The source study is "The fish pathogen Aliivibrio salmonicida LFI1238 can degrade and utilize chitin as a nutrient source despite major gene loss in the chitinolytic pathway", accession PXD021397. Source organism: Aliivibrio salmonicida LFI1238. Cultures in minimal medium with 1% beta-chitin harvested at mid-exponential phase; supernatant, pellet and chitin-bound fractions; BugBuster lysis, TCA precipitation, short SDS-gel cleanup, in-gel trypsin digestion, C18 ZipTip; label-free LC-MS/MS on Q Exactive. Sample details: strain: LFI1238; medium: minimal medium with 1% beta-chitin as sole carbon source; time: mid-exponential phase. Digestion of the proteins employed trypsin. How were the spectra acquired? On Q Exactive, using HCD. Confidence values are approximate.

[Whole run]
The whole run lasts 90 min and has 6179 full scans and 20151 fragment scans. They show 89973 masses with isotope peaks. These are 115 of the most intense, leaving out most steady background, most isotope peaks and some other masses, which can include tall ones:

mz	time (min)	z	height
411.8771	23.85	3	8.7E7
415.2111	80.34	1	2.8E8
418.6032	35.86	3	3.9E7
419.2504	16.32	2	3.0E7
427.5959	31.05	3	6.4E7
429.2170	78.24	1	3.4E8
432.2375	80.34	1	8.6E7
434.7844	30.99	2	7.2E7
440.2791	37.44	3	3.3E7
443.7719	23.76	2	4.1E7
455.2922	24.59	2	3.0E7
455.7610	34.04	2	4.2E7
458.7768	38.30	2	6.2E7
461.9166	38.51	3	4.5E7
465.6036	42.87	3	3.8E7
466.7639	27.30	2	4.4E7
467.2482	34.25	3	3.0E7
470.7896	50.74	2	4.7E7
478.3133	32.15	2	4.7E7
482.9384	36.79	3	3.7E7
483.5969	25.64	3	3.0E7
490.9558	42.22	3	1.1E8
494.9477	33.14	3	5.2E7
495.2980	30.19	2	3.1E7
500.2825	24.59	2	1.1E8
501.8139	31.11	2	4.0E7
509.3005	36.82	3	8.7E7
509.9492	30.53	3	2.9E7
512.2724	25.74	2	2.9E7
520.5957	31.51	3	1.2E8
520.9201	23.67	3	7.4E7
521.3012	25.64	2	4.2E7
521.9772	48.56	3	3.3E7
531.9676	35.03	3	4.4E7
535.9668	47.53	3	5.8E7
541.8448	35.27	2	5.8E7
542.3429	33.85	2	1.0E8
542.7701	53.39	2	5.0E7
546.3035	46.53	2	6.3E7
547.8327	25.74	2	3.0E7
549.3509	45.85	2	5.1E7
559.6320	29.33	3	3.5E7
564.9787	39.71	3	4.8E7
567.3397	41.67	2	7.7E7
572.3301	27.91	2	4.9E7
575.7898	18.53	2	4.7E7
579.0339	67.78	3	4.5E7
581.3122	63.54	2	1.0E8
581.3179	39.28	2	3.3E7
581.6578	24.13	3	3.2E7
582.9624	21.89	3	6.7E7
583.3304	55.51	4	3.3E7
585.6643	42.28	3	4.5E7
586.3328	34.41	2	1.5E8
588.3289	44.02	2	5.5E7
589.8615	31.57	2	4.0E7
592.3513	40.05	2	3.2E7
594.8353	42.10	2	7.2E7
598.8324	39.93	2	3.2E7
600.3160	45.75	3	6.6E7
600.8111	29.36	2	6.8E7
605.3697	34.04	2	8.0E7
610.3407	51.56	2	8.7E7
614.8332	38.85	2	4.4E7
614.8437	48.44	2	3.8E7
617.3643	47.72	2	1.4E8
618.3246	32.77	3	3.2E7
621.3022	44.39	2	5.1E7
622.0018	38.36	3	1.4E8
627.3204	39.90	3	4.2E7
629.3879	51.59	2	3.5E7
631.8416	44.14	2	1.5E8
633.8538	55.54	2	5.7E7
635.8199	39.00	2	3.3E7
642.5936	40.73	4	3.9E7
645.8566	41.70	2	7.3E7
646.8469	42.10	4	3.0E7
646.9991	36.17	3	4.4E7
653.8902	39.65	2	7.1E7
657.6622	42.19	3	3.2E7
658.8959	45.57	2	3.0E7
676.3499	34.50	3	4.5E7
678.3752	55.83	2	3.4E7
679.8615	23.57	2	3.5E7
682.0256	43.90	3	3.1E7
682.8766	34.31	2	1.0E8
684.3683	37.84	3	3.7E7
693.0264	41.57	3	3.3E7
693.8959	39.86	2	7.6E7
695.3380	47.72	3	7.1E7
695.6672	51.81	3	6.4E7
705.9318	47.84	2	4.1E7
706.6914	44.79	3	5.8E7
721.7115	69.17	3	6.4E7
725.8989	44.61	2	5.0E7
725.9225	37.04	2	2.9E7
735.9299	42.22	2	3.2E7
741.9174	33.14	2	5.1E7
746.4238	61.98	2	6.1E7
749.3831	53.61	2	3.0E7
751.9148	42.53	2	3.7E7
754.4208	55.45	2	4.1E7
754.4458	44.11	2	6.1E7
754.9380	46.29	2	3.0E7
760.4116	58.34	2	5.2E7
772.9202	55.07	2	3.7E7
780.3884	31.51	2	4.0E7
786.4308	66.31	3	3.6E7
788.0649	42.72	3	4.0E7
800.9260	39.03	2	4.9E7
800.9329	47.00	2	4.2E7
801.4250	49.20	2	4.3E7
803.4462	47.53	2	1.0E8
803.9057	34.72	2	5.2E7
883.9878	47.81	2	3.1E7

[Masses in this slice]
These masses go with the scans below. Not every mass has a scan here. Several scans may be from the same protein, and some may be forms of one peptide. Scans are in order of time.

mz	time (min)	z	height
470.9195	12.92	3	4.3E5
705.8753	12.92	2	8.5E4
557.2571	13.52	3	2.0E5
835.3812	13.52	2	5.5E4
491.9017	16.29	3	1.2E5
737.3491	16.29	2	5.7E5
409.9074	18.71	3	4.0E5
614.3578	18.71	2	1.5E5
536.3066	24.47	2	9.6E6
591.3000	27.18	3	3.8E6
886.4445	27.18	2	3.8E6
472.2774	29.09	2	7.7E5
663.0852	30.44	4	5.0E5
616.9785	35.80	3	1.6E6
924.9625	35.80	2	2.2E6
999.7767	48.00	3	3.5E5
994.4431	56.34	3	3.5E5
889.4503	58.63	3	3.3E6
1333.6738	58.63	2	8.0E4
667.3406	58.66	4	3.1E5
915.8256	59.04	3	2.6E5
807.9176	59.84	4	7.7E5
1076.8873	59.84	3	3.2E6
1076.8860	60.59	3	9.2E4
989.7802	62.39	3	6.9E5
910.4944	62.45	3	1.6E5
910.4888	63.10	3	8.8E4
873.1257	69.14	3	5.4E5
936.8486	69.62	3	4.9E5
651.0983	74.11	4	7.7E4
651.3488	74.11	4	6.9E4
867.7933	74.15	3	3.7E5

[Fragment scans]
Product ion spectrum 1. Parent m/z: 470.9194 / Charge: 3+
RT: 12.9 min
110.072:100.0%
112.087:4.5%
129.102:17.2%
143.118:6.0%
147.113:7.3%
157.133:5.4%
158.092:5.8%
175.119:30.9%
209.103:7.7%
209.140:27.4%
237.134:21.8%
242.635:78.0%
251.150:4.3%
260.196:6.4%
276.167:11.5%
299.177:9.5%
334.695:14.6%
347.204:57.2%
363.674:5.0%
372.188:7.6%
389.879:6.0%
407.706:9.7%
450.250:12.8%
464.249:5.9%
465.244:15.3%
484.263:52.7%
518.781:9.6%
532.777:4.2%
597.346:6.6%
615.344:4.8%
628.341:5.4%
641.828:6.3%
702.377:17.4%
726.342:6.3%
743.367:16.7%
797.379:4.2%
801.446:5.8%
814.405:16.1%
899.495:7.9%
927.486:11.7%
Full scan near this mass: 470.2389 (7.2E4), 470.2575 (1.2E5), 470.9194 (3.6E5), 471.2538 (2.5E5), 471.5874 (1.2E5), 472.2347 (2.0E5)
Peak annotations:
175.119 y1 +R
276.167 y2 +T
347.204 y3 +A
484.263 y4 +H
242.635 y4++
597.346 y5 +L
299.177 y5++
334.695 y6++ +A
389.879 y10+++
641.828 y11++ +D
628.341 b5
743.367 b6 +D
372.188 b6++
814.405 b7 +A
407.706 b7++
927.486 b8 +L
464.249 b8++
532.777 b9++ +H
158.092 y1-NH3
726.342 b6-NH3
363.674 b6-NH3++
797.379 b7-NH3
899.495 a8
465.244 precursor-NH3+++
209.103 int. HA
251.150 int. LH
110.072 imm(H)
112.087 imm(R-NH3)
Putative peptide: KDRVEDALHATR
Certainty: 0.99
Not ruled out: none
Source protein: Chaperonin GroEL (groL1, B6ENX0)

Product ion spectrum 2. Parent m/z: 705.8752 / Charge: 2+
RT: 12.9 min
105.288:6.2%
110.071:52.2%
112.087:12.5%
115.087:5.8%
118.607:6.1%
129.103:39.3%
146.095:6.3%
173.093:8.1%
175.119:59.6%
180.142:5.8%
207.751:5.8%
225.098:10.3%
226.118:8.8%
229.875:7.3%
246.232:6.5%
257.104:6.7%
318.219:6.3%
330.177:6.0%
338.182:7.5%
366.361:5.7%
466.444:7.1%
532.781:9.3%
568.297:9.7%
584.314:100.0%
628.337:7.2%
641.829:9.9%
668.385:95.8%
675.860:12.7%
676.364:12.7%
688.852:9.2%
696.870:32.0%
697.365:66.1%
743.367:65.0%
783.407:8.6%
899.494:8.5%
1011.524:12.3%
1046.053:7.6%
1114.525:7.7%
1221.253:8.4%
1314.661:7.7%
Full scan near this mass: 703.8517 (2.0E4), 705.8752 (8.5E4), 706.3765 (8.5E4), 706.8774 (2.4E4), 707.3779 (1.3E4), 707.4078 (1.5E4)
Same neutral mass as scan 1, at another charge and at about the same time. The peaks in common include that scan's b5, b6, b9++, y1 and y11++.
Peak annotations:
175.119 y1 +R
668.385 y6
783.407 y7 +D
1011.524 y9 +VE
584.314 y10++ +R
641.829 y11++ +D
628.337 b5
743.367 b6 +D
532.781 b9++ +ALH
568.297 b10++ +A
330.177 y3-NH3
226.118 b2-H2O
696.870 precursor-H2O++
697.365 precursor-NH3++
173.093 int. AT
110.071 imm(H)
112.087 imm(R-NH3)
Putative peptide: KDRVEDALHATR
Certainty: 0.99
Not ruled out: none
Source protein: Chaperonin GroEL (groL1, B6ENX0)

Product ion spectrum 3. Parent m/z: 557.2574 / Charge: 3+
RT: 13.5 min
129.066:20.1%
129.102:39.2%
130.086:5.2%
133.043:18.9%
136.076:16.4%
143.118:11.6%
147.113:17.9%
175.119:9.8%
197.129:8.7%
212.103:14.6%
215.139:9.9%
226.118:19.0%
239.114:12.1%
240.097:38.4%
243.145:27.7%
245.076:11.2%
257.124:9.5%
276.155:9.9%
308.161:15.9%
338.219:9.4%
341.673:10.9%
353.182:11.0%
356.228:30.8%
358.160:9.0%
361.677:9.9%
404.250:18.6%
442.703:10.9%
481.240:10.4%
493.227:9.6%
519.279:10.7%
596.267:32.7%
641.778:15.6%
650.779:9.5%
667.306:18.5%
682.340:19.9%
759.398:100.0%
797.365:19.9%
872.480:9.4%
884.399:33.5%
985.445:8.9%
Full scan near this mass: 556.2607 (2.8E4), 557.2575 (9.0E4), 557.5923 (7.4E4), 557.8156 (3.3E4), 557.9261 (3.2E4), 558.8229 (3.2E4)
Peak annotations:
147.113 y1 +K
276.155 y2 +E
404.250 y3 +K
519.279 y4 +D
682.340 y5 +Y
341.673 y5++
797.365 y6 +D
884.399 y7 +S
442.703 y7++
985.445 y8 +T
493.227 y8++
650.779 y11++ +EDA
257.124 b2 +QQ
129.102 y1-H2O
130.086 y1-NH3
641.778 y11-H2O++
239.114 b2-H2O
240.097 b2-NH3
353.182 b3-NH3
481.240 b4-H2O
596.267 b5-H2O
667.306 b6-H2O
245.076 int. ED
358.160 int. IED
136.076 imm(Y)
Putative peptide: QQIEDATSDYDKEK
Certainty: 0.99
Not ruled out: none
Source protein: Chaperonin GroEL (groL1, B6ENX0)

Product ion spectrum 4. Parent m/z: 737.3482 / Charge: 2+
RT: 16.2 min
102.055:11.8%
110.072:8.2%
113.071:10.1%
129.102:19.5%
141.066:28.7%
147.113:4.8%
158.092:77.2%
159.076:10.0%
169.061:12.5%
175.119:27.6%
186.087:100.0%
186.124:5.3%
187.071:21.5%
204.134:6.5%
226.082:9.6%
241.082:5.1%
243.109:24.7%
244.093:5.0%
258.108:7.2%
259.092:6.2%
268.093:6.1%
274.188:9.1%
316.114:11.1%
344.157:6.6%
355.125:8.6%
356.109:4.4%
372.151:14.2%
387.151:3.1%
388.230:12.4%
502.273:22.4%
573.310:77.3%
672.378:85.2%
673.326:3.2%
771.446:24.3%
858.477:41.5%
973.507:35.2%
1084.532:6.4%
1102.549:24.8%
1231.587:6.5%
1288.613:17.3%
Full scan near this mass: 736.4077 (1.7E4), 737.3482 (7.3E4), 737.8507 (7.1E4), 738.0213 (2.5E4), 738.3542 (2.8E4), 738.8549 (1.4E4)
Peak annotations:
175.119 y1 +R
274.188 y2 +V
388.230 y3 +N
502.273 y4 +N
573.310 y5 +A
672.378 y6 +V
771.446 y7 +V
858.477 y8 +S
973.507 y9 +D
1102.549 y10 +E
1231.587 y11 +E
1288.613 y12 +G
186.087 b2 +NA
243.109 b3 +G
372.151 b4 +E
1084.532 y10-H2O
169.061 b2-NH3
226.082 b3-NH3
355.125 b4-NH3
158.092 a2
344.157 a4
159.076 int. GE-CO
187.071 int. GE
241.082 int. EE-H2O
258.108 int. AGE
259.092 int. EE
316.114 int. GEE
387.151 int. AGEE
102.055 imm(E)
Putative peptide: NAGEEDSVVANNVR
Certainty: 0.99
Not ruled out: none
Source protein: Chaperonin GroEL (groL1, B6ENX0)

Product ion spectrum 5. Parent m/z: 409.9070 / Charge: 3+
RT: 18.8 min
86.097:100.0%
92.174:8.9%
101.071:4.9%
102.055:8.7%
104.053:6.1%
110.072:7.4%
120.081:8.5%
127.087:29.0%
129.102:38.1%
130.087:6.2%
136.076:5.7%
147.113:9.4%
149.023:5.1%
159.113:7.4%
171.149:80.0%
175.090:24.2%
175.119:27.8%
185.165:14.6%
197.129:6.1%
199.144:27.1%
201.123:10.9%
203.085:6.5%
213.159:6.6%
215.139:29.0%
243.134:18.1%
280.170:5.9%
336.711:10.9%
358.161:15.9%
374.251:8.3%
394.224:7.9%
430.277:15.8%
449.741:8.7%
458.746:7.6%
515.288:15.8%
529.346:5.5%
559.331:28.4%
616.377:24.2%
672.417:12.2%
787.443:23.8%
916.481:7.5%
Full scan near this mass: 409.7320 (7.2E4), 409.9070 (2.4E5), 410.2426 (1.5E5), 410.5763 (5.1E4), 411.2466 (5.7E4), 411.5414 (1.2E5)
Peak annotations:
175.119 y1 +R
374.251 y3 +AK
559.331 y5 +GQ
280.170 y5++
672.417 y6 +L
336.711 y6++
787.443 y7 +D
394.224 y7++
916.481 y8 +E
458.746 y8++
515.288 y9++ +L
199.144 b2 +VV
449.741 y8-H2O++
171.149 a2
185.165 int. VL-CO
213.159 int. VL
215.139 int. LE-CO
243.134 int. LE
358.161 int. LED
86.097 imm(L/I)
101.071 imm(Q)
102.055 imm(E)
Putative peptide: VVLEDLGQAKR
Certainty: 0.99
Not ruled out: none
Source protein: Chaperonin GroEL (groL1, B6ENX0)

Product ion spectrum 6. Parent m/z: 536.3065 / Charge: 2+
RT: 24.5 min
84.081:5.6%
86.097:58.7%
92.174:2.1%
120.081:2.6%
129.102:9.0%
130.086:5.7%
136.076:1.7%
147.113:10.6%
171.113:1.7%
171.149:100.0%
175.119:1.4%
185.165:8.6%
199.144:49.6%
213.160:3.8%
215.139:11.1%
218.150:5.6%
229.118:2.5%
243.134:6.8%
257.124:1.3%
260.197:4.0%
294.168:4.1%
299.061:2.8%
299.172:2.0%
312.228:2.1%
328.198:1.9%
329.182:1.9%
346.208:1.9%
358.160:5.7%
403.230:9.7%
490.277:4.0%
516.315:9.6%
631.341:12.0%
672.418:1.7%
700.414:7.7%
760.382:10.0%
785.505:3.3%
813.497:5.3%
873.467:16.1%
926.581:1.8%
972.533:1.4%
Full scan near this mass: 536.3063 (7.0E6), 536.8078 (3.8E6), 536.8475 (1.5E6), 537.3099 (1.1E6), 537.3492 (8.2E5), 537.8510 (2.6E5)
Against scan 5, this peptide measures about 156.10 Da lighter. Recurring here: scan 5's b2. Moved by the same mass: that scan's y3 to 218.150 (y2 here), y5 to 403.230 (y4 here), y6 to 516.315 (y5 here), y7 to 631.341 (y6 here), y8 to 760.382 (y7 here).
Peak annotations:
147.113 y1 +K
218.150 y2 +A
346.208 y3 +Q
403.230 y4 +G
516.315 y5 +L
631.341 y6 +D
760.382 y7 +E
873.467 y8 +L
972.533 y9 +V
199.144 b2 +VV
312.228 b3 +L
129.102 y1-H2O
130.086 y1-NH3
328.198 y3-H2O
329.182 y3-NH3
171.149 a2
171.113 int. LG
185.165 int. VL-CO
213.160 int. VL
215.139 int. LE-CO
229.118 int. DL
243.134 int. LE
257.124 int. GQA
299.172 int. LGQ
358.160 int. LED
84.081 imm(K-NH3)
86.097 imm(L/I)
Putative peptide: VVLEDLGQAK
Certainty: 0.99
Not ruled out: none
Source protein: Chaperonin GroEL (groL1, B6ENX0)

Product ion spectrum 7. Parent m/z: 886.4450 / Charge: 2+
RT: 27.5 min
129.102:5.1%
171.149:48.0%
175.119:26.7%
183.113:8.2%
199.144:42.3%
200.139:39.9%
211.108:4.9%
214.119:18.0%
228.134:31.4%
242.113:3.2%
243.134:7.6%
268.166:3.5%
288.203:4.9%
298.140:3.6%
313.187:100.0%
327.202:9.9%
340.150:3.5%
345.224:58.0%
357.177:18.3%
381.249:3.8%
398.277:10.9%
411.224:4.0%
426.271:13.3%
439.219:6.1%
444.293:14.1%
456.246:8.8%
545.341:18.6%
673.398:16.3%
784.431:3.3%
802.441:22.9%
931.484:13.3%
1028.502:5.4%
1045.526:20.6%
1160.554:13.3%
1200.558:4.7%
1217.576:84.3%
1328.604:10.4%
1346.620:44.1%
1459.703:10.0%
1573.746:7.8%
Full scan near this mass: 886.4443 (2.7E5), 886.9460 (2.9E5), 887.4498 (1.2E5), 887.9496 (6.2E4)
Peak annotations:
175.119 y1 +R
288.203 y2 +I
345.224 y3 +G
444.293 y4 +V
545.341 y5 +T
673.398 y6 +Q
802.441 y7 +E
931.484 y8 +E
1045.526 y9 +N
1160.554 y10 +D
1217.576 y11 +G
1346.620 y12 +E
1459.703 y13 +L
1573.746 y14 +N
199.144 b2 +VV
313.187 b3 +N
426.271 b4 +L
1328.604 b12
784.431 y7-H2O
1028.502 y9-NH3
1200.558 y11-NH3
171.149 a2
398.277 a4
200.139 int. NL-CO
214.119 int. VN
228.134 int. NL
243.134 int. LE
327.202 int. VNL
357.177 int. NLE
456.246 int. VNLE
Putative peptide: VVNLEGDNEEQTVGIR
Certainty: 0.99
Not ruled out: none
Source protein: Chaperonin GroEL (groL1, B6ENX0)

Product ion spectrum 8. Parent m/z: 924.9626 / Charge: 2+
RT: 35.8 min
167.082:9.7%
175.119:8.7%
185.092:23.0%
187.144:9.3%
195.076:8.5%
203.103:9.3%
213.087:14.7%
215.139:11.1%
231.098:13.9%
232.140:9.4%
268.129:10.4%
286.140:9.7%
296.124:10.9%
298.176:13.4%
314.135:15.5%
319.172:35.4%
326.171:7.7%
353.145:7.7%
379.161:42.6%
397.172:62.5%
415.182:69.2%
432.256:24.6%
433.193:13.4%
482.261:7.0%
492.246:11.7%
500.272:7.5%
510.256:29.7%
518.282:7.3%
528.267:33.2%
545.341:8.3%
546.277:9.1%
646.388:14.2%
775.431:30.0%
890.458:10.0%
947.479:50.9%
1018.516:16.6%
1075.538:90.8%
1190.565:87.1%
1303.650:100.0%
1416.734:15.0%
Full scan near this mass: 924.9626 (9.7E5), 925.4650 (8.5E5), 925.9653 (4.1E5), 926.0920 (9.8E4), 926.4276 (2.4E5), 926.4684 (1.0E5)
Peak annotations:
175.119 y1 +R
232.140 y2 +G
319.172 y3 +S
432.256 y4 +I
545.341 y5 +I
646.388 y6 +T
775.431 y7 +E
890.458 y8 +D
947.479 y9 +G
1018.516 y10 +A
1075.538 y11 +G
1190.565 y12 +D
1303.650 y13 +I
1416.734 y14 +I
231.098 b2 +ET
433.193 b4 +TT
546.277 b5 +I
213.087 b2-H2O
314.135 b3-H2O
415.182 b4-H2O
528.267 b5-H2O
203.103 a2
518.282 a5
187.144 int. TI-CO
215.139 int. TI
286.140 int. IDG
Putative peptide: ETTTIIDGAGDETIISGR
Certainty: 0.99
Not ruled out: none
Source protein: Chaperonin GroEL (groL1, B6ENX0)

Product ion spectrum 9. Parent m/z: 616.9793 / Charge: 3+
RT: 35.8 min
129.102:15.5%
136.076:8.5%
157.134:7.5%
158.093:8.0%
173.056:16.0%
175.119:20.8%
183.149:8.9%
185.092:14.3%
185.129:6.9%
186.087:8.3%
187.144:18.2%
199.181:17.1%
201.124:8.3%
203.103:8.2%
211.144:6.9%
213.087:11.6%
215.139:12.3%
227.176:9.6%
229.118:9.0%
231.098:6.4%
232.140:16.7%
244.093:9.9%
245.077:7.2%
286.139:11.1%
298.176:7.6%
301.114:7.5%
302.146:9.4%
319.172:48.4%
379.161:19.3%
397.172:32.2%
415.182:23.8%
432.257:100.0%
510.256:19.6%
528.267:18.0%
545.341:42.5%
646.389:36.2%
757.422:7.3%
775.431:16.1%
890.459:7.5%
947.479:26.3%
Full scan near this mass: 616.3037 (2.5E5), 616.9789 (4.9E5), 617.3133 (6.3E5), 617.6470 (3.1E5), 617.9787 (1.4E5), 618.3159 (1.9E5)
The same neutral mass as scan 8, at another charge and at about the same time. Shared peaks include that scan's y2, y3, y4, y5, y6, y7, y8 and y9.
Peak annotations:
175.119 y1 +R
232.140 y2 +G
319.172 y3 +S
432.257 y4 +I
545.341 y5 +I
646.389 y6 +T
775.431 y7 +E
890.459 y8 +D
947.479 y9 +G
231.098 b2 +ET
158.093 y1-NH3
302.146 y3-NH3
757.422 y7-H2O
213.087 b2-H2O
415.182 b4-H2O
528.267 b5-H2O
203.103 a2
173.056 int. DG
186.087 int. GAG
187.144 int. TI-CO
199.181 int. II-CO
201.124 int. IS
215.139 int. TI
227.176 int. II
229.118 int. ID
244.093 int. DGA
245.077 int. DE
286.139 int. IDG
301.114 int. DGAG
Putative peptide: ETTTIIDGAGDETIISGR
Certainty: 0.99
Not ruled out: none
Source protein: Chaperonin GroEL (groL1, B6ENX0)

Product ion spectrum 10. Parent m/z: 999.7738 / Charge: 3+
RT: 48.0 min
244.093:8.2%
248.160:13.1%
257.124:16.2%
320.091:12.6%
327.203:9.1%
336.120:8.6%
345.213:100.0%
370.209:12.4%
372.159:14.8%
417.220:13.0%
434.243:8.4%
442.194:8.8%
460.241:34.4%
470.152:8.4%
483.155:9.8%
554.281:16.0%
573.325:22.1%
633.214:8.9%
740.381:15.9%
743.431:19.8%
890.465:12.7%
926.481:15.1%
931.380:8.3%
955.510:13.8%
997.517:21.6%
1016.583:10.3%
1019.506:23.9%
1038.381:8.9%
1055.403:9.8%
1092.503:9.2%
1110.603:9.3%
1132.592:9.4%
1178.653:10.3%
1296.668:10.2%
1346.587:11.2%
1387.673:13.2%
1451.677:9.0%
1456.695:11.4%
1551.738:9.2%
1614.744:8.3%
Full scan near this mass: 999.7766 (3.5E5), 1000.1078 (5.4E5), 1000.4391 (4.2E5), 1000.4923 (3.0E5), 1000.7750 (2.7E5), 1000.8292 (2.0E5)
Peak annotations:
248.160 y2 +TK
345.213 y3 +P
460.241 y4 +D
573.325 y5 +L
743.431 y7 +GI
890.465 y8 +M(ox)
1019.506 y9 +E
1132.592 y10 +I
1451.677 y13 +GDM(ox)
1614.744 y14 +Y
1055.403 b10
327.203 y3-H2O
955.510 y9-CH4SO
1387.673 y13-CH4SO
470.152 b5-NH3
633.214 b6-NH3
1038.381 b10-NH3
320.091 int. GDM(ox)
336.120 int. YGD
483.155 int. YGDM(ox)
Putative peptide: AGEDNYGYNAATGVYGDM(ox)IEM(ox)GILDPTK
Certainty: 0.90
Not ruled out: none
Source protein: Chaperonin GroEL (groL1, B6ENX0)
Further peaks fit a co-eluting peptide: AANIIGITSLNPDTADHEF [z=2] - b3 257.124, b4 370.209, y8 931.380, y12 1346.587

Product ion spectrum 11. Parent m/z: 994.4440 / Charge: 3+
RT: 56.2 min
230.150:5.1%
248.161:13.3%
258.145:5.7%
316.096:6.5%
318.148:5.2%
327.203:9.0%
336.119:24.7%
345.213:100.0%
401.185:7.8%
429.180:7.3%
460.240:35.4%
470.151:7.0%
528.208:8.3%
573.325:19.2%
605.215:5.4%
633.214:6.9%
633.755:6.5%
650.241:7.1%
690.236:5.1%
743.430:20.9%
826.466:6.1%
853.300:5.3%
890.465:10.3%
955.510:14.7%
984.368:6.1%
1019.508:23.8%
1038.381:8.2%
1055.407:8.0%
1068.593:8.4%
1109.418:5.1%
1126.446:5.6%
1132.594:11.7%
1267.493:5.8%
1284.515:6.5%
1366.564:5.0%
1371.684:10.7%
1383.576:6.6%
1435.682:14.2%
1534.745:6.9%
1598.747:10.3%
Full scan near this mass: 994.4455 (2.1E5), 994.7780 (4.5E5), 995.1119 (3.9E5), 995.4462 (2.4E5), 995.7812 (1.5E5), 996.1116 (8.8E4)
Against scan 10, this peptide measures about 15.99 Da lighter. Recurring here: scan 10's y2, y3, y4, y5, y7, y8, y9 and y10. Shifted by that mass: that scan's y13 to 1435.682, y14 to 1598.747.
Peak annotations:
248.161 y2 +TK
345.213 y3 +P
460.240 y4 +D
573.325 y5 +L
743.430 y7 +GI
890.465 y8 +M(ox)
1019.508 y9 +E
1132.594 y10 +I
1435.682 y13 +GDM
1598.747 y14 +Y
650.241 b6
984.368 b9 +GYN
1055.407 b10 +A
1126.446 b11 +A
1284.515 b13 +TG
1383.576 b14 +V
230.150 y2-H2O
327.203 y3-H2O
826.466 y8-CH4SO
955.510 y9-CH4SO
1068.593 y10-CH4SO
1371.684 y13-CH4SO
1534.745 y14-CH4SO
470.151 b5-NH3
633.214 b6-NH3
690.236 b7-NH3
853.300 b8-NH3
1038.381 b10-NH3
1109.418 b11-NH3
1267.493 b13-NH3
1366.564 b14-NH3
258.145 int. TGV
318.148 int. M(ox)GI
336.119 int. YGD
Putative peptide: AGEDNYGYNAATGVYGDMIEM(ox)GILDPTK
Certainty: 0.99
Not ruled out: none
Source protein: Chaperonin GroEL (groL1, B6ENX0)

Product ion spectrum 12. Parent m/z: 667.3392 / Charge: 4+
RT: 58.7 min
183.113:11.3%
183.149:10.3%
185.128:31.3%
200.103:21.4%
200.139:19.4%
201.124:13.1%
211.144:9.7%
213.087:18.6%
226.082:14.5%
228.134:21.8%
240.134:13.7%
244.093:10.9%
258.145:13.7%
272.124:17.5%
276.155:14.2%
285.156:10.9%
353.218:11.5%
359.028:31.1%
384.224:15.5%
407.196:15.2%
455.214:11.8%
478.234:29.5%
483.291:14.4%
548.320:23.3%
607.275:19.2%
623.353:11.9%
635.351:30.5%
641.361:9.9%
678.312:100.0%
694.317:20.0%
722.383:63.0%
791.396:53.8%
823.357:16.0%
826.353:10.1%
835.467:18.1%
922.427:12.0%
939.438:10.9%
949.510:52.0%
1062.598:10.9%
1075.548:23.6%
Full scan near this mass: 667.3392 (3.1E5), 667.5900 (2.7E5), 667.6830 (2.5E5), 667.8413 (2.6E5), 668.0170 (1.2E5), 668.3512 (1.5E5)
Peak annotations:
276.155 y2 +EK
407.196 y3 +M
478.234 y4 +A
607.275 y5 +E
678.312 y6 +A
791.396 y7 +I
1075.548 y10 +GNL
185.128 b2 +AI
384.224 b4 +AQ
483.291 b5 +V
641.361 b7 +GT
258.145 y2-H2O
623.353 b7-H2O
183.113 int. IS-H2O
200.103 int. AQ
200.139 int. QV-CO
201.124 int. IS
228.134 int. QV
272.124 int. AEA
285.156 int. QVG
Putative peptide: AIAQVGTISANSDYTVGNLIAEAMEK
Certainty: 0.90
Not ruled out: none
Source protein: Chaperonin GroEL (groL1, B6ENX0)
Further peaks fit a co-eluting peptide: ENPDIEQLLNLSSPIYR [z=3] - b2 244.093, y4 548.320, y5 635.351, y6 722.383, b7 826.353, y7 835.467, b8 939.438, y8 949.510, y9 1062.598

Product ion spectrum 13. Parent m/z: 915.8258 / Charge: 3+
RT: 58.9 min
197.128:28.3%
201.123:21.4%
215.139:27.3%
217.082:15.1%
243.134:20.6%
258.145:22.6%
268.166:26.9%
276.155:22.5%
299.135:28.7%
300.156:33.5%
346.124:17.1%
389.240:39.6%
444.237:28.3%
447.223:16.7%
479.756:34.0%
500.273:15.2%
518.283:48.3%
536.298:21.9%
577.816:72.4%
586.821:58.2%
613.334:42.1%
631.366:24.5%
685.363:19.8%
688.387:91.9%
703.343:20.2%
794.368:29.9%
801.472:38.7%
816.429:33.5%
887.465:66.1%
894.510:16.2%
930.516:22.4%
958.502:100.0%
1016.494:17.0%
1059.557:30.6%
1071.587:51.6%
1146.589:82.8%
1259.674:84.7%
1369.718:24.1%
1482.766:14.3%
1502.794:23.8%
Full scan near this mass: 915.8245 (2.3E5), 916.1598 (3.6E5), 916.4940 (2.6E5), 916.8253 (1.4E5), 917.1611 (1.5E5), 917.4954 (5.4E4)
Peak annotations:
276.155 y2 +EK
389.240 y3 +L
518.283 y4 +E
631.366 y5 +L
688.387 y6 +G
801.472 y7 +I
930.516 y8 +E
1059.557 y9 +E
1146.589 y10 +S
1259.674 y11 +I
1502.794 y14 +GSV
703.343 b6
816.429 b7 +I
887.465 b8 +A
444.237 b8++
958.502 b9 +A
479.756 b9++
1071.587 b10 +L
536.298 b10++
586.821 b11++ +T
258.145 y2-H2O
500.273 y4-H2O
894.510 b9-CH4SO
577.816 b11-H2O++
613.334 b12-H2O++
1369.718 b14-H2O
685.363 b14-H2O++
197.128 int. LT-H2O
201.123 int. IS
215.139 int. LT
217.082 int. SE
243.134 int. EI
300.156 int. DIA
346.124 int. SEE
Putative peptide: KAM(ox)LQDIAALTAGSVISEEIGLELEK
Certainty: 0.99
Not ruled out: none
Source protein: Chaperonin GroEL (groL1, B6ENX0)

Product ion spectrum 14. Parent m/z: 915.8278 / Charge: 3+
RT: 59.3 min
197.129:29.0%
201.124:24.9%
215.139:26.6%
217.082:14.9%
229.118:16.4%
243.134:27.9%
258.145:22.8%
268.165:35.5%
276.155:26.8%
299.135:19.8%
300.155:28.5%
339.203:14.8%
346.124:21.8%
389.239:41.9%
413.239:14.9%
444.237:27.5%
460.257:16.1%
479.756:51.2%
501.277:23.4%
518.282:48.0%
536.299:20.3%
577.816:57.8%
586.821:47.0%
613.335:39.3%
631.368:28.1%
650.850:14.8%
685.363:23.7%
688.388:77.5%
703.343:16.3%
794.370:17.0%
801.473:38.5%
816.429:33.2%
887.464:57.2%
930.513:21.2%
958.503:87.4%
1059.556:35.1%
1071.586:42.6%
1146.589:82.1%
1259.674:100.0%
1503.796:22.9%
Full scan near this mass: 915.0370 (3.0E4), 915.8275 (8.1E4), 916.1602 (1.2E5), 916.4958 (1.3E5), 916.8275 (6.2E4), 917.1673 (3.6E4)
Same precursor as scan 13 and at about the same time. Recurring here: that scan's y4, y5, y6, y7, y8, y9, y10 and y11.
Peak annotations:
276.155 y2 +EK
389.239 y3 +L
518.282 y4 +E
631.368 y5 +L
688.388 y6 +G
801.473 y7 +I
930.513 y8 +E
1059.556 y9 +E
1146.589 y10 +S
1259.674 y11 +I
460.257 b4
703.343 b6 +QD
816.429 b7 +I
887.464 b8 +A
444.237 b8++
958.503 b9 +A
479.756 b9++
1071.586 b10 +L
536.299 b10++
586.821 b11++ +T
650.850 b13++ +AG
258.145 y2-H2O
577.816 b11-H2O++
613.335 b12-H2O++
685.363 b14-H2O++
197.129 int. LT-H2O
201.124 int. IS
215.139 int. LT
217.082 int. SE
229.118 int. DI
243.134 int. EI
300.155 int. DIA
346.124 int. SEE
413.239 int. EIGL
Putative peptide: KAM(ox)LQDIAALTAGSVISEEIGLELEK
Certainty: 0.99
Not ruled out: none
Source protein: Chaperonin GroEL (groL1, B6ENX0)

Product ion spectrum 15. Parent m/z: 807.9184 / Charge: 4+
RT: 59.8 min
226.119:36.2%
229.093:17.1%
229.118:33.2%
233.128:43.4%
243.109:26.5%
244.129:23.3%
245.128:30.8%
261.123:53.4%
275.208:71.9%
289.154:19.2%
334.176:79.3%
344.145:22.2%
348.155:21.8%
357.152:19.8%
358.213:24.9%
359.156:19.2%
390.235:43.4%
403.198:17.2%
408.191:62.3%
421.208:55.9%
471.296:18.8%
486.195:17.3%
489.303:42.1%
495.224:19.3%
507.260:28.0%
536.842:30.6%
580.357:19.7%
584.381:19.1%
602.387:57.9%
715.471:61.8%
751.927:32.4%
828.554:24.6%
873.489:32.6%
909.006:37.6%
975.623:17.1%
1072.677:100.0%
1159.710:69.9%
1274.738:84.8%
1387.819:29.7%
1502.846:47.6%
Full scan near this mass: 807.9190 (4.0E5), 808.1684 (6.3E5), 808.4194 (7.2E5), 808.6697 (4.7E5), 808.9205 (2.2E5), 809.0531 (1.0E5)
Peak annotations:
275.208 y2 +KK
390.235 y3 +D
489.303 y4 +V
602.387 y5 +L
715.471 y6 +L
828.554 y7 +I
975.623 y8 +F
1072.677 y9 +P
536.842 y9++
1159.710 y10 +S
580.357 y10++
1274.738 y11 +D
1387.819 y12 +L
1502.846 y13 +D
751.927 y13++
873.489 y16++ +GSV
909.006 y17++ +A
334.176 b3 +GYL
421.208 b4 +S
471.296 y4-H2O
584.381 y5-H2O
403.198 b4-H2O
229.093 int. NN
229.118 int. DL
233.128 int. PY-CO
243.109 int. NQ
244.129 int. DK
245.128 int. PF
261.123 int. PY
344.145 int. DLD
348.155 int. SPY
357.152 int. NNQ
358.213 int. PFI
359.156 int. GSVD
408.191 int. PYF
486.195 int. NNQE
495.224 int. SPYF
507.260 int. PYFV
Putative peptide: GYLSPYFVNNQEAGSVDLDSPFILLVDKK
Certainty: 0.99
Not ruled out: none
Source protein: Chaperonin GroEL (groL1, B6ENX0)

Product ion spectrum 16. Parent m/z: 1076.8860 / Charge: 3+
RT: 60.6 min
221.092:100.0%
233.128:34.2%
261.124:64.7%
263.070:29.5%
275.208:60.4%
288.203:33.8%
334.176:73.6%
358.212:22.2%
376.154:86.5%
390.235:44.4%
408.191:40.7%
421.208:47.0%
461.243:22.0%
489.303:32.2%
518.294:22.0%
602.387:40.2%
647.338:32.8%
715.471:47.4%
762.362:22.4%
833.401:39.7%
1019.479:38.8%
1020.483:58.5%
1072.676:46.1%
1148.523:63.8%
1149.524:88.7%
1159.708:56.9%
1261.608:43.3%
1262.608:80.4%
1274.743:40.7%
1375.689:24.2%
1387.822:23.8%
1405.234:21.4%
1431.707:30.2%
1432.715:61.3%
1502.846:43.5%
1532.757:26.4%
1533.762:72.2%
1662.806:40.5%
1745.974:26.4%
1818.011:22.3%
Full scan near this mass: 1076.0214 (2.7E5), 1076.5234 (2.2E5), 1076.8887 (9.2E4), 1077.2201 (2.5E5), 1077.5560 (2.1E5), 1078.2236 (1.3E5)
The same neutral mass as scan 15, at another charge. The peaks in common include that scan's y4, y5, y6, y9, y10, y11, y12 and y13.
Peak annotations:
275.208 y2 +KK
390.235 y3 +D
489.303 y4 +V
602.387 y5 +L
715.471 y6 +L
1072.676 y9 +PFI
1159.708 y10 +S
1274.743 y11 +D
1387.822 y12 +L
1502.846 y13 +D
1745.974 y16 +GSV
221.092 b2 +GY
334.176 b3 +L
421.208 b4 +S
1532.757 b28-H2O++
358.212 int. PFI
408.191 int. PYF
461.243 int. YLSP
Putative peptide: GYLSPYFVNNQEAGSVDLDSPFILLVDKK
Certainty: 0.99
Not ruled out: none
Source protein: Chaperonin GroEL (groL1, B6ENX0)
Further peaks fit a co-eluting peptide: LM(ox)DLETGLIEWADETEIR [z=2] - b2 261.124, y2 288.203, b3 376.154, y4 518.294, y5 647.338, y6 762.362, y7 833.401, y8 1019.479, y9 1148.523, y10 1261.608, y12 1431.707

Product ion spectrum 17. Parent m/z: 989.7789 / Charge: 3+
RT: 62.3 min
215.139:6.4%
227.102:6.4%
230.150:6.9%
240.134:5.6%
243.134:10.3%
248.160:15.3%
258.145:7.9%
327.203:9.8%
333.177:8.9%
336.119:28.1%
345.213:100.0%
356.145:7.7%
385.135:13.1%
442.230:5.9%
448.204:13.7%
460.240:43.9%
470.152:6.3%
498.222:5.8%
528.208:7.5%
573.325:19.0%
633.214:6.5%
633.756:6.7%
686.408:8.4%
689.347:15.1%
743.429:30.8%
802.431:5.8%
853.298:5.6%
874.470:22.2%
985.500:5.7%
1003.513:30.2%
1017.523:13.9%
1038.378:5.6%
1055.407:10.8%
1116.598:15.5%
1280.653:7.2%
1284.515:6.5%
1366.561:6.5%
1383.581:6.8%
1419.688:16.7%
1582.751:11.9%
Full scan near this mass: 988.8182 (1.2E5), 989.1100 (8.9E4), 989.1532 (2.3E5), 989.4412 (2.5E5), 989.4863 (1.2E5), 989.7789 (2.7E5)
Peak annotations:
248.160 y2 +TK
345.213 y3 +P
460.240 y4 +D
573.325 y5 +L
686.408 y6 +I
743.429 y7 +G
874.470 y8 +M
1003.513 y9 +E
1116.598 y10 +I
1419.688 y13 +GDM
1582.751 y14 +Y
1055.407 b10
1284.515 b13 +ATG
1383.581 b14 +V
230.150 y2-H2O
327.203 y3-H2O
442.230 y4-H2O
985.500 y9-H2O
470.152 b5-NH3
633.214 b6-NH3
853.298 b8-NH3
1038.378 b10-NH3
1366.561 b14-NH3
215.139 int. IE-CO
240.134 int. TGV-H2O
243.134 int. IE
258.145 int. TGV
336.119 int. YGD
Putative peptide: AGEDNYGYNAATGVYGDMIEMGILDPTK isolated at M+2
Certainty: 0.90
Not ruled out: none
Source protein: Chaperonin GroEL (groL1, B6ENX0)

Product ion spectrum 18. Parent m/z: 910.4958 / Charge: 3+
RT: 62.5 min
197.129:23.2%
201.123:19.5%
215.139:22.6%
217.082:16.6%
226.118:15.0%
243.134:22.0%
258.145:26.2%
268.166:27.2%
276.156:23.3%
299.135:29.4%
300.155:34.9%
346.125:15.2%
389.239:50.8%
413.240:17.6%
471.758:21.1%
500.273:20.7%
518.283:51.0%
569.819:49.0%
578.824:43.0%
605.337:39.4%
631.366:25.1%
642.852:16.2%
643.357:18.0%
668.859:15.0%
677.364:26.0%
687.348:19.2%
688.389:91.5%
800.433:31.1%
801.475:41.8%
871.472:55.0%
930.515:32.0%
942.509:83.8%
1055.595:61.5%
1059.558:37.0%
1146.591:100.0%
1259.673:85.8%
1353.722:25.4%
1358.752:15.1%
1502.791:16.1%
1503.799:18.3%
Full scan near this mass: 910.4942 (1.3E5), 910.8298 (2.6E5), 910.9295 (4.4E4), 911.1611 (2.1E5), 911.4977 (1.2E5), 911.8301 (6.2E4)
Against scan 13, this peptide measures about 15.99 Da lighter. Shared peaks include that scan's y5, y6, y7, y8, y9, y10, y11 and y14. Moved by the same mass, divided by the ion's charge: that scan's b6 to 687.348, b7 to 800.433, b8 to 871.472, b9 to 942.509, b9++ to 471.758.
Peak annotations:
276.156 y2 +EK
389.239 y3 +L
518.283 y4 +E
631.366 y5 +L
688.389 y6 +G
801.475 y7 +I
930.515 y8 +E
1059.558 y9 +E
1146.591 y10 +S
1259.673 y11 +I
1358.752 y12 +V
1502.791 y14 +GS
687.348 b6
800.433 b7 +I
871.472 b8 +A
942.509 b9 +A
471.758 b9++
1055.595 b10 +L
578.824 b11++ +T
642.852 b13++ +AG
258.145 y2-H2O
500.273 y4-H2O
569.819 b11-H2O++
605.337 b12-H2O++
1353.722 b14-H2O
677.364 b14-H2O++
197.129 int. LT-H2O
201.123 int. IS
215.139 int. LT
217.082 int. SE
243.134 int. EI
300.155 int. DIA
346.125 int. SEE
413.240 int. EIGL
643.357 b13++ iso1
1503.799 y14 iso1
Putative peptide: KAMLQDIAALTAGSVISEEIGLELEK
Certainty: 0.99
Not ruled out: none
Source protein: Chaperonin GroEL (groL1, B6ENX0)

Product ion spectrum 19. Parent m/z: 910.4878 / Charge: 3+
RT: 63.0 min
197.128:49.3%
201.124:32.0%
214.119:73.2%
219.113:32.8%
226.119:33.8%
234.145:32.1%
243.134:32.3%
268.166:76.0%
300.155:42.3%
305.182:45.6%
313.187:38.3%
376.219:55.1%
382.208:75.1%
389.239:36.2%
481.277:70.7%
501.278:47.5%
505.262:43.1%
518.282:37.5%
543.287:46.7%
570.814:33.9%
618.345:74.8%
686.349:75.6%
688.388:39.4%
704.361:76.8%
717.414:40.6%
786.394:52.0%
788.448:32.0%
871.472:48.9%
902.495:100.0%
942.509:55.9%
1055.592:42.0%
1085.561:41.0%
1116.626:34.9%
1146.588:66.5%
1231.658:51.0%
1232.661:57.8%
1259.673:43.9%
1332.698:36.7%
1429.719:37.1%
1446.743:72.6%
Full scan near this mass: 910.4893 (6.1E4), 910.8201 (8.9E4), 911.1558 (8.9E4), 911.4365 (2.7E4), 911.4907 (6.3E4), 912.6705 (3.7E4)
The same precursor as scan 18 and at about the same time. Recurring here: that scan's b8, b9, b10, y3, y4, y6, y10 and y11.
Peak annotations:
389.239 y3 +LEK
518.282 y4 +E
688.388 y6 +GL
1146.588 y10
1259.673 y11 +I
871.472 b8
942.509 b9 +A
1055.592 b10 +L
300.155 int. DIA
Putative peptide: KAMLQDIAALTAGSVISEEIGLELEK
Certainty: 0.90
Not ruled out: none
Source protein: Chaperonin GroEL (groL1, B6ENX0)
Further peaks fit a co-eluting peptide: ENKFALPAVNVVNTDTINAVLEAASK [z=3] - y2 234.145, y3 305.182, y4 376.219, y5 505.262, y6 618.345, y7 717.414, y8 788.448, y9 902.495, y11 1116.626, y12 1231.658, y13 1332.698, y14 1446.743

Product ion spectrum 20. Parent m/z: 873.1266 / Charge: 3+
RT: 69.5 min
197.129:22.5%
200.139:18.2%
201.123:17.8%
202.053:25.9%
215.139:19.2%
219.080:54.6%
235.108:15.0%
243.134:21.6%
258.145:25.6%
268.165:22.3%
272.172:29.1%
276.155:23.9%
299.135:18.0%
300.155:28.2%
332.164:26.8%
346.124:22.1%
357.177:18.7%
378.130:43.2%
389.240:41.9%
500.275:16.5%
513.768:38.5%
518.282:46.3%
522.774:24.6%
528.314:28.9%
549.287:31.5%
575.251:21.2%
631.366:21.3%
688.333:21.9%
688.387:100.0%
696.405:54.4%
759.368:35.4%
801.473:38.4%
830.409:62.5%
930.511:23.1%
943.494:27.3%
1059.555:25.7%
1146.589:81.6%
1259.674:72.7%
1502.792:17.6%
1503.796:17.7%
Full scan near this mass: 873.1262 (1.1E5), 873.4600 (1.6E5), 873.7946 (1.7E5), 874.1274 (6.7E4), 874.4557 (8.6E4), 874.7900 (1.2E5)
Compared with scan 13, this peptide measures about 128.10 Da lighter. Shared peaks include scan 13's y5, y6, y7, y8, y9, y10, y11 and y14. Moved by the same mass: scan 13's b6 to 575.251 (b5 here), b7 to 688.333 (b6 here), b8 to 759.368 (b7 here), b9 to 830.409 (b8 here), b10 to 943.494 (b9 here).
Peak annotations:
276.155 y2 +EK
389.240 y3 +L
518.282 y4 +E
631.366 y5 +L
688.387 y6 +G
801.473 y7 +I
930.511 y8 +E
1059.555 y9 +E
1146.589 y10 +S
1259.674 y11 +I
1502.792 y14 +GSV
219.080 b2 +AM(ox)
332.164 b3 +L
575.251 b5 +QD
688.333 b6 +I
759.368 b7 +A
830.409 b8 +A
943.494 b9 +L
258.145 y2-H2O
500.275 y4-H2O
268.165 b3-CH4SO
197.129 int. LT-H2O
201.123 int. IS
215.139 int. LT
243.134 int. EI
300.155 int. DIA
346.124 int. SEE
357.177 int. LQD
1503.796 y14 iso1
Putative peptide: AM(ox)LQDIAALTAGSVISEEIGLELEK
Certainty: 0.99
Not ruled out: none
Source protein: Chaperonin GroEL (groL1, B6ENX0)

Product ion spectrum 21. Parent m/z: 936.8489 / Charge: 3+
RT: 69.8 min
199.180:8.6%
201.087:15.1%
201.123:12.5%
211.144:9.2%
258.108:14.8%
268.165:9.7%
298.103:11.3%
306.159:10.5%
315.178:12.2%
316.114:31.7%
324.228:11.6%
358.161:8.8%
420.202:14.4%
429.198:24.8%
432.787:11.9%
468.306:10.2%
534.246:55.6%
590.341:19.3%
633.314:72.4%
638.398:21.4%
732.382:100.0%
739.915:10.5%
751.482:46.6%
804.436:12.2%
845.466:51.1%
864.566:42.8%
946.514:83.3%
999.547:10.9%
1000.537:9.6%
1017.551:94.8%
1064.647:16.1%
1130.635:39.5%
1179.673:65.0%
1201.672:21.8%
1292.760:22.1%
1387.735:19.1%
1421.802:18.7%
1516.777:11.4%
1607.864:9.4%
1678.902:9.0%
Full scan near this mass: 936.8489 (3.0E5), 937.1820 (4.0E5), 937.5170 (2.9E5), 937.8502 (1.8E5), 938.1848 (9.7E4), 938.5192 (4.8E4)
Peak annotations:
306.159 y2 +MR
420.202 y3 +N
534.246 y4 +N
633.314 y5 +V
732.382 y6 +V
845.466 y7 +L
946.514 y8 +T
1017.551 y9 +A
1130.635 y10 +L
1201.672 y11 +A
1387.735 y13 +GE
1516.777 y14 +E
315.178 b3 +ASR
638.398 b6 +PLL
751.482 b7 +I
864.566 b8 +I
432.787 b8++
468.306 b9++ +A
1064.647 b10 +E
1179.673 b11 +D
590.341 b11++
1292.760 b12 +I
1421.802 b13 +E
739.915 b14++ +G
1607.864 b15 +E
804.436 b15++
1678.902 b16 +A
999.547 y9-H2O
201.087 int. AE
211.144 int. PL
258.108 int. GEA
298.103 int. AED-H2O
316.114 int. AED
324.228 int. PLL
358.161 int. EDI
429.198 int. IAED
Putative peptide: ASRPLLIIAEDIEGEALATLVVNNMR
Certainty: 0.99
Not ruled out: none
Source protein: Chaperonin GroEL (groL1, B6ENX0)

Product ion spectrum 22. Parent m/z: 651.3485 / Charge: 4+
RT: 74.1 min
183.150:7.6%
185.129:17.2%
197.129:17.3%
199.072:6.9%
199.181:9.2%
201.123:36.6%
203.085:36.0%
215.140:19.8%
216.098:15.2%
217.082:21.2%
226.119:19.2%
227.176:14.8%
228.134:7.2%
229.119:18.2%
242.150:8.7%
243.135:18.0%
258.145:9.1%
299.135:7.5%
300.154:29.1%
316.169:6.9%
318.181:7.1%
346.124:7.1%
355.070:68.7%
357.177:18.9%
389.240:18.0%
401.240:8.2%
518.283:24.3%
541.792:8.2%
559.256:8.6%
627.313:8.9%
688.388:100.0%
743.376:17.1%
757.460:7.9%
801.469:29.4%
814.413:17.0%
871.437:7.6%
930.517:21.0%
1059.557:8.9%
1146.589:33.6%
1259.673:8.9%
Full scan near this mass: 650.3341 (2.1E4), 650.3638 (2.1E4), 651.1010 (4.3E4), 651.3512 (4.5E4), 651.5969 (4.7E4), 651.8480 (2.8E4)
Peak annotations:
389.240 y3 +LEK
518.283 y4 +E
688.388 y6 +GL
801.469 y7 +I
401.240 y7++
930.517 y8 +E
1059.557 y9 +E
1146.589 y10 +S
1259.673 y11 +I
203.085 b2 +AM
316.169 b3 +L
559.256 b5 +QD
743.376 b7 +IA
814.413 b8 +A
258.145 y2-H2O
185.129 int. IA
197.129 int. LT-H2O
199.072 int. SE-H2O
201.123 int. IS
215.140 int. LT
216.098 int. AGS
217.082 int. SE
229.119 int. DI
242.150 int. LQ
243.135 int. EI
300.154 int. DIA
346.124 int. SEE
357.177 int. LQD
Putative peptide: AMLQDIAALTAGSVISEEIGLELEK isolated at M+1
Certainty: 0.99
Not ruled out: none
Source protein: Chaperonin GroEL (groL1, B6ENX0)

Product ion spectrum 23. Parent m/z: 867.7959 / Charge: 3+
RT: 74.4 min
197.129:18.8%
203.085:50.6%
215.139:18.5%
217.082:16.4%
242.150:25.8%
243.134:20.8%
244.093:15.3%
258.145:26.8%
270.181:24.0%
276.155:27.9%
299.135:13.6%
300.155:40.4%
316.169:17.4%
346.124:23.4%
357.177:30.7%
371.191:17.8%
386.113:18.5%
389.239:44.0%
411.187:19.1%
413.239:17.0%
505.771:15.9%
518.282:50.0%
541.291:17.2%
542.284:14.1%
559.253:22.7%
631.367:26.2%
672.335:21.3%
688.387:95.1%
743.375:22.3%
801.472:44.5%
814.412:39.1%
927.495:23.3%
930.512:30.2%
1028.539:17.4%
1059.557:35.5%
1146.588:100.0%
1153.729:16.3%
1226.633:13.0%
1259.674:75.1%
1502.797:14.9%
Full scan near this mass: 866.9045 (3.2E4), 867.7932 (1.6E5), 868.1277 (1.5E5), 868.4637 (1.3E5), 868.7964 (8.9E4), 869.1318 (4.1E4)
Against scan 20, this peptide measures about 15.99 Da lighter. The peaks in common include that scan's y5, y6, y7, y8, y9, y10, y11 and y14. Moved by the same mass: that scan's b2 to 203.085, b3 to 316.169, b5 to 559.253, b6 to 672.335, b7 to 743.375.
Peak annotations:
276.155 y2 +EK
389.239 y3 +L
518.282 y4 +E
631.367 y5 +L
688.387 y6 +G
801.472 y7 +I
930.512 y8 +E
1059.557 y9 +E
1146.588 y10 +S
1259.674 y11 +I
1502.797 y14 +GSV
203.085 b2 +AM
316.169 b3 +L
559.253 b5 +QD
672.335 b6 +I
743.375 b7 +A
814.412 b8 +A
927.495 b9 +L
1028.539 b10 +T
258.145 y2-H2O
197.129 int. LT-H2O
215.139 int. LT
217.082 int. SE
242.150 int. LQ
243.134 int. EI
244.093 int. QD
300.155 int. DIA
346.124 int. SEE
357.177 int. LQD
371.191 int. DIAA
413.239 int. EIGL
Putative peptide: AMLQDIAALTAGSVISEEIGLELEK
Certainty: 0.99
Not ruled out: none
Source protein: Chaperonin GroEL (groL1, B6ENX0)

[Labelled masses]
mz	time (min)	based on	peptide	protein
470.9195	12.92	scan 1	KDRVEDALHATR	groL1
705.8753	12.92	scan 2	KDRVEDALHATR	groL1
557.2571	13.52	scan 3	QQIEDATSDYDKEK	groL1
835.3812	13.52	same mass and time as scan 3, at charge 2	QQIEDATSDYDKEK	groL1
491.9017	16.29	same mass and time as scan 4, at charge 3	NAGEEDSVVANNVR	groL1
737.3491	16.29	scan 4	NAGEEDSVVANNVR	groL1
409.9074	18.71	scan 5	VVLEDLGQAKR	groL1
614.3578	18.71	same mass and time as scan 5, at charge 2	VVLEDLGQAKR	groL1
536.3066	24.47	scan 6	VVLEDLGQAK	groL1
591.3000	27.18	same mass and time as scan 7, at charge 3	VVNLEGDNEEQTVGIR	groL1
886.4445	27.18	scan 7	VVNLEGDNEEQTVGIR	groL1
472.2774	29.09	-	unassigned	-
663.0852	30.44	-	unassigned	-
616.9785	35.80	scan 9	ETTTIIDGAGDETIISGR	groL1
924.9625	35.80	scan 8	ETTTIIDGAGDETIISGR	groL1
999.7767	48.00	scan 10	AGEDNYGYNAATGVYGDM(ox)IEM(ox)GILDPTK	groL1
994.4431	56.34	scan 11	AGEDNYGYNAATGVYGDMIEM(ox)GILDPTK	groL1
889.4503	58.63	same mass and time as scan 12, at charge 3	AIAQVGTISANSDYTVGNLIAEAMEK	groL1
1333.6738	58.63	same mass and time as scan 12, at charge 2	AIAQVGTISANSDYTVGNLIAEAMEK	groL1
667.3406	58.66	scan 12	AIAQVGTISANSDYTVGNLIAEAMEK	groL1
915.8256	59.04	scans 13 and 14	KAM(ox)LQDIAALTAGSVISEEIGLELEK	groL1
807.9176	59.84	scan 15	GYLSPYFVNNQEAGSVDLDSPFILLVDKK	groL1
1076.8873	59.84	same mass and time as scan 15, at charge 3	GYLSPYFVNNQEAGSVDLDSPFILLVDKK	groL1
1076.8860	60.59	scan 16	GYLSPYFVNNQEAGSVDLDSPFILLVDKK	groL1
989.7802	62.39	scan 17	AGEDNYGYNAATGVYGDMIEMGILDPTK isolated at M+2	groL1
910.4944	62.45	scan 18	KAMLQDIAALTAGSVISEEIGLELEK	groL1
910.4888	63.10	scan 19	KAMLQDIAALTAGSVISEEIGLELEK	groL1
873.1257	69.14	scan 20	AM(ox)LQDIAALTAGSVISEEIGLELEK	groL1
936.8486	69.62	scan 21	ASRPLLIIAEDIEGEALATLVVNNMR	groL1
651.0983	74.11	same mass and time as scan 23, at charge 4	AMLQDIAALTAGSVISEEIGLELEK	groL1
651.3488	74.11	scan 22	AMLQDIAALTAGSVISEEIGLELEK isolated at M+1	groL1
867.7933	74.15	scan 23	AMLQDIAALTAGSVISEEIGLELEK	groL1

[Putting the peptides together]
- Scans 1, 2, 3, 4, 5, 6, 7, 8, 9, 10, 11, 12, 13, 14, 15, 16, 17, 18, 19, 20, 21, 22 and 23: 13 peptides of Chaperonin GroEL (groL1, B6ENX0). These scans cover residues 143-168, 198-226, 243-268, 286-322, 328-345, 351-364, 393-404, 426-441 and 457-498 of its 545 residues.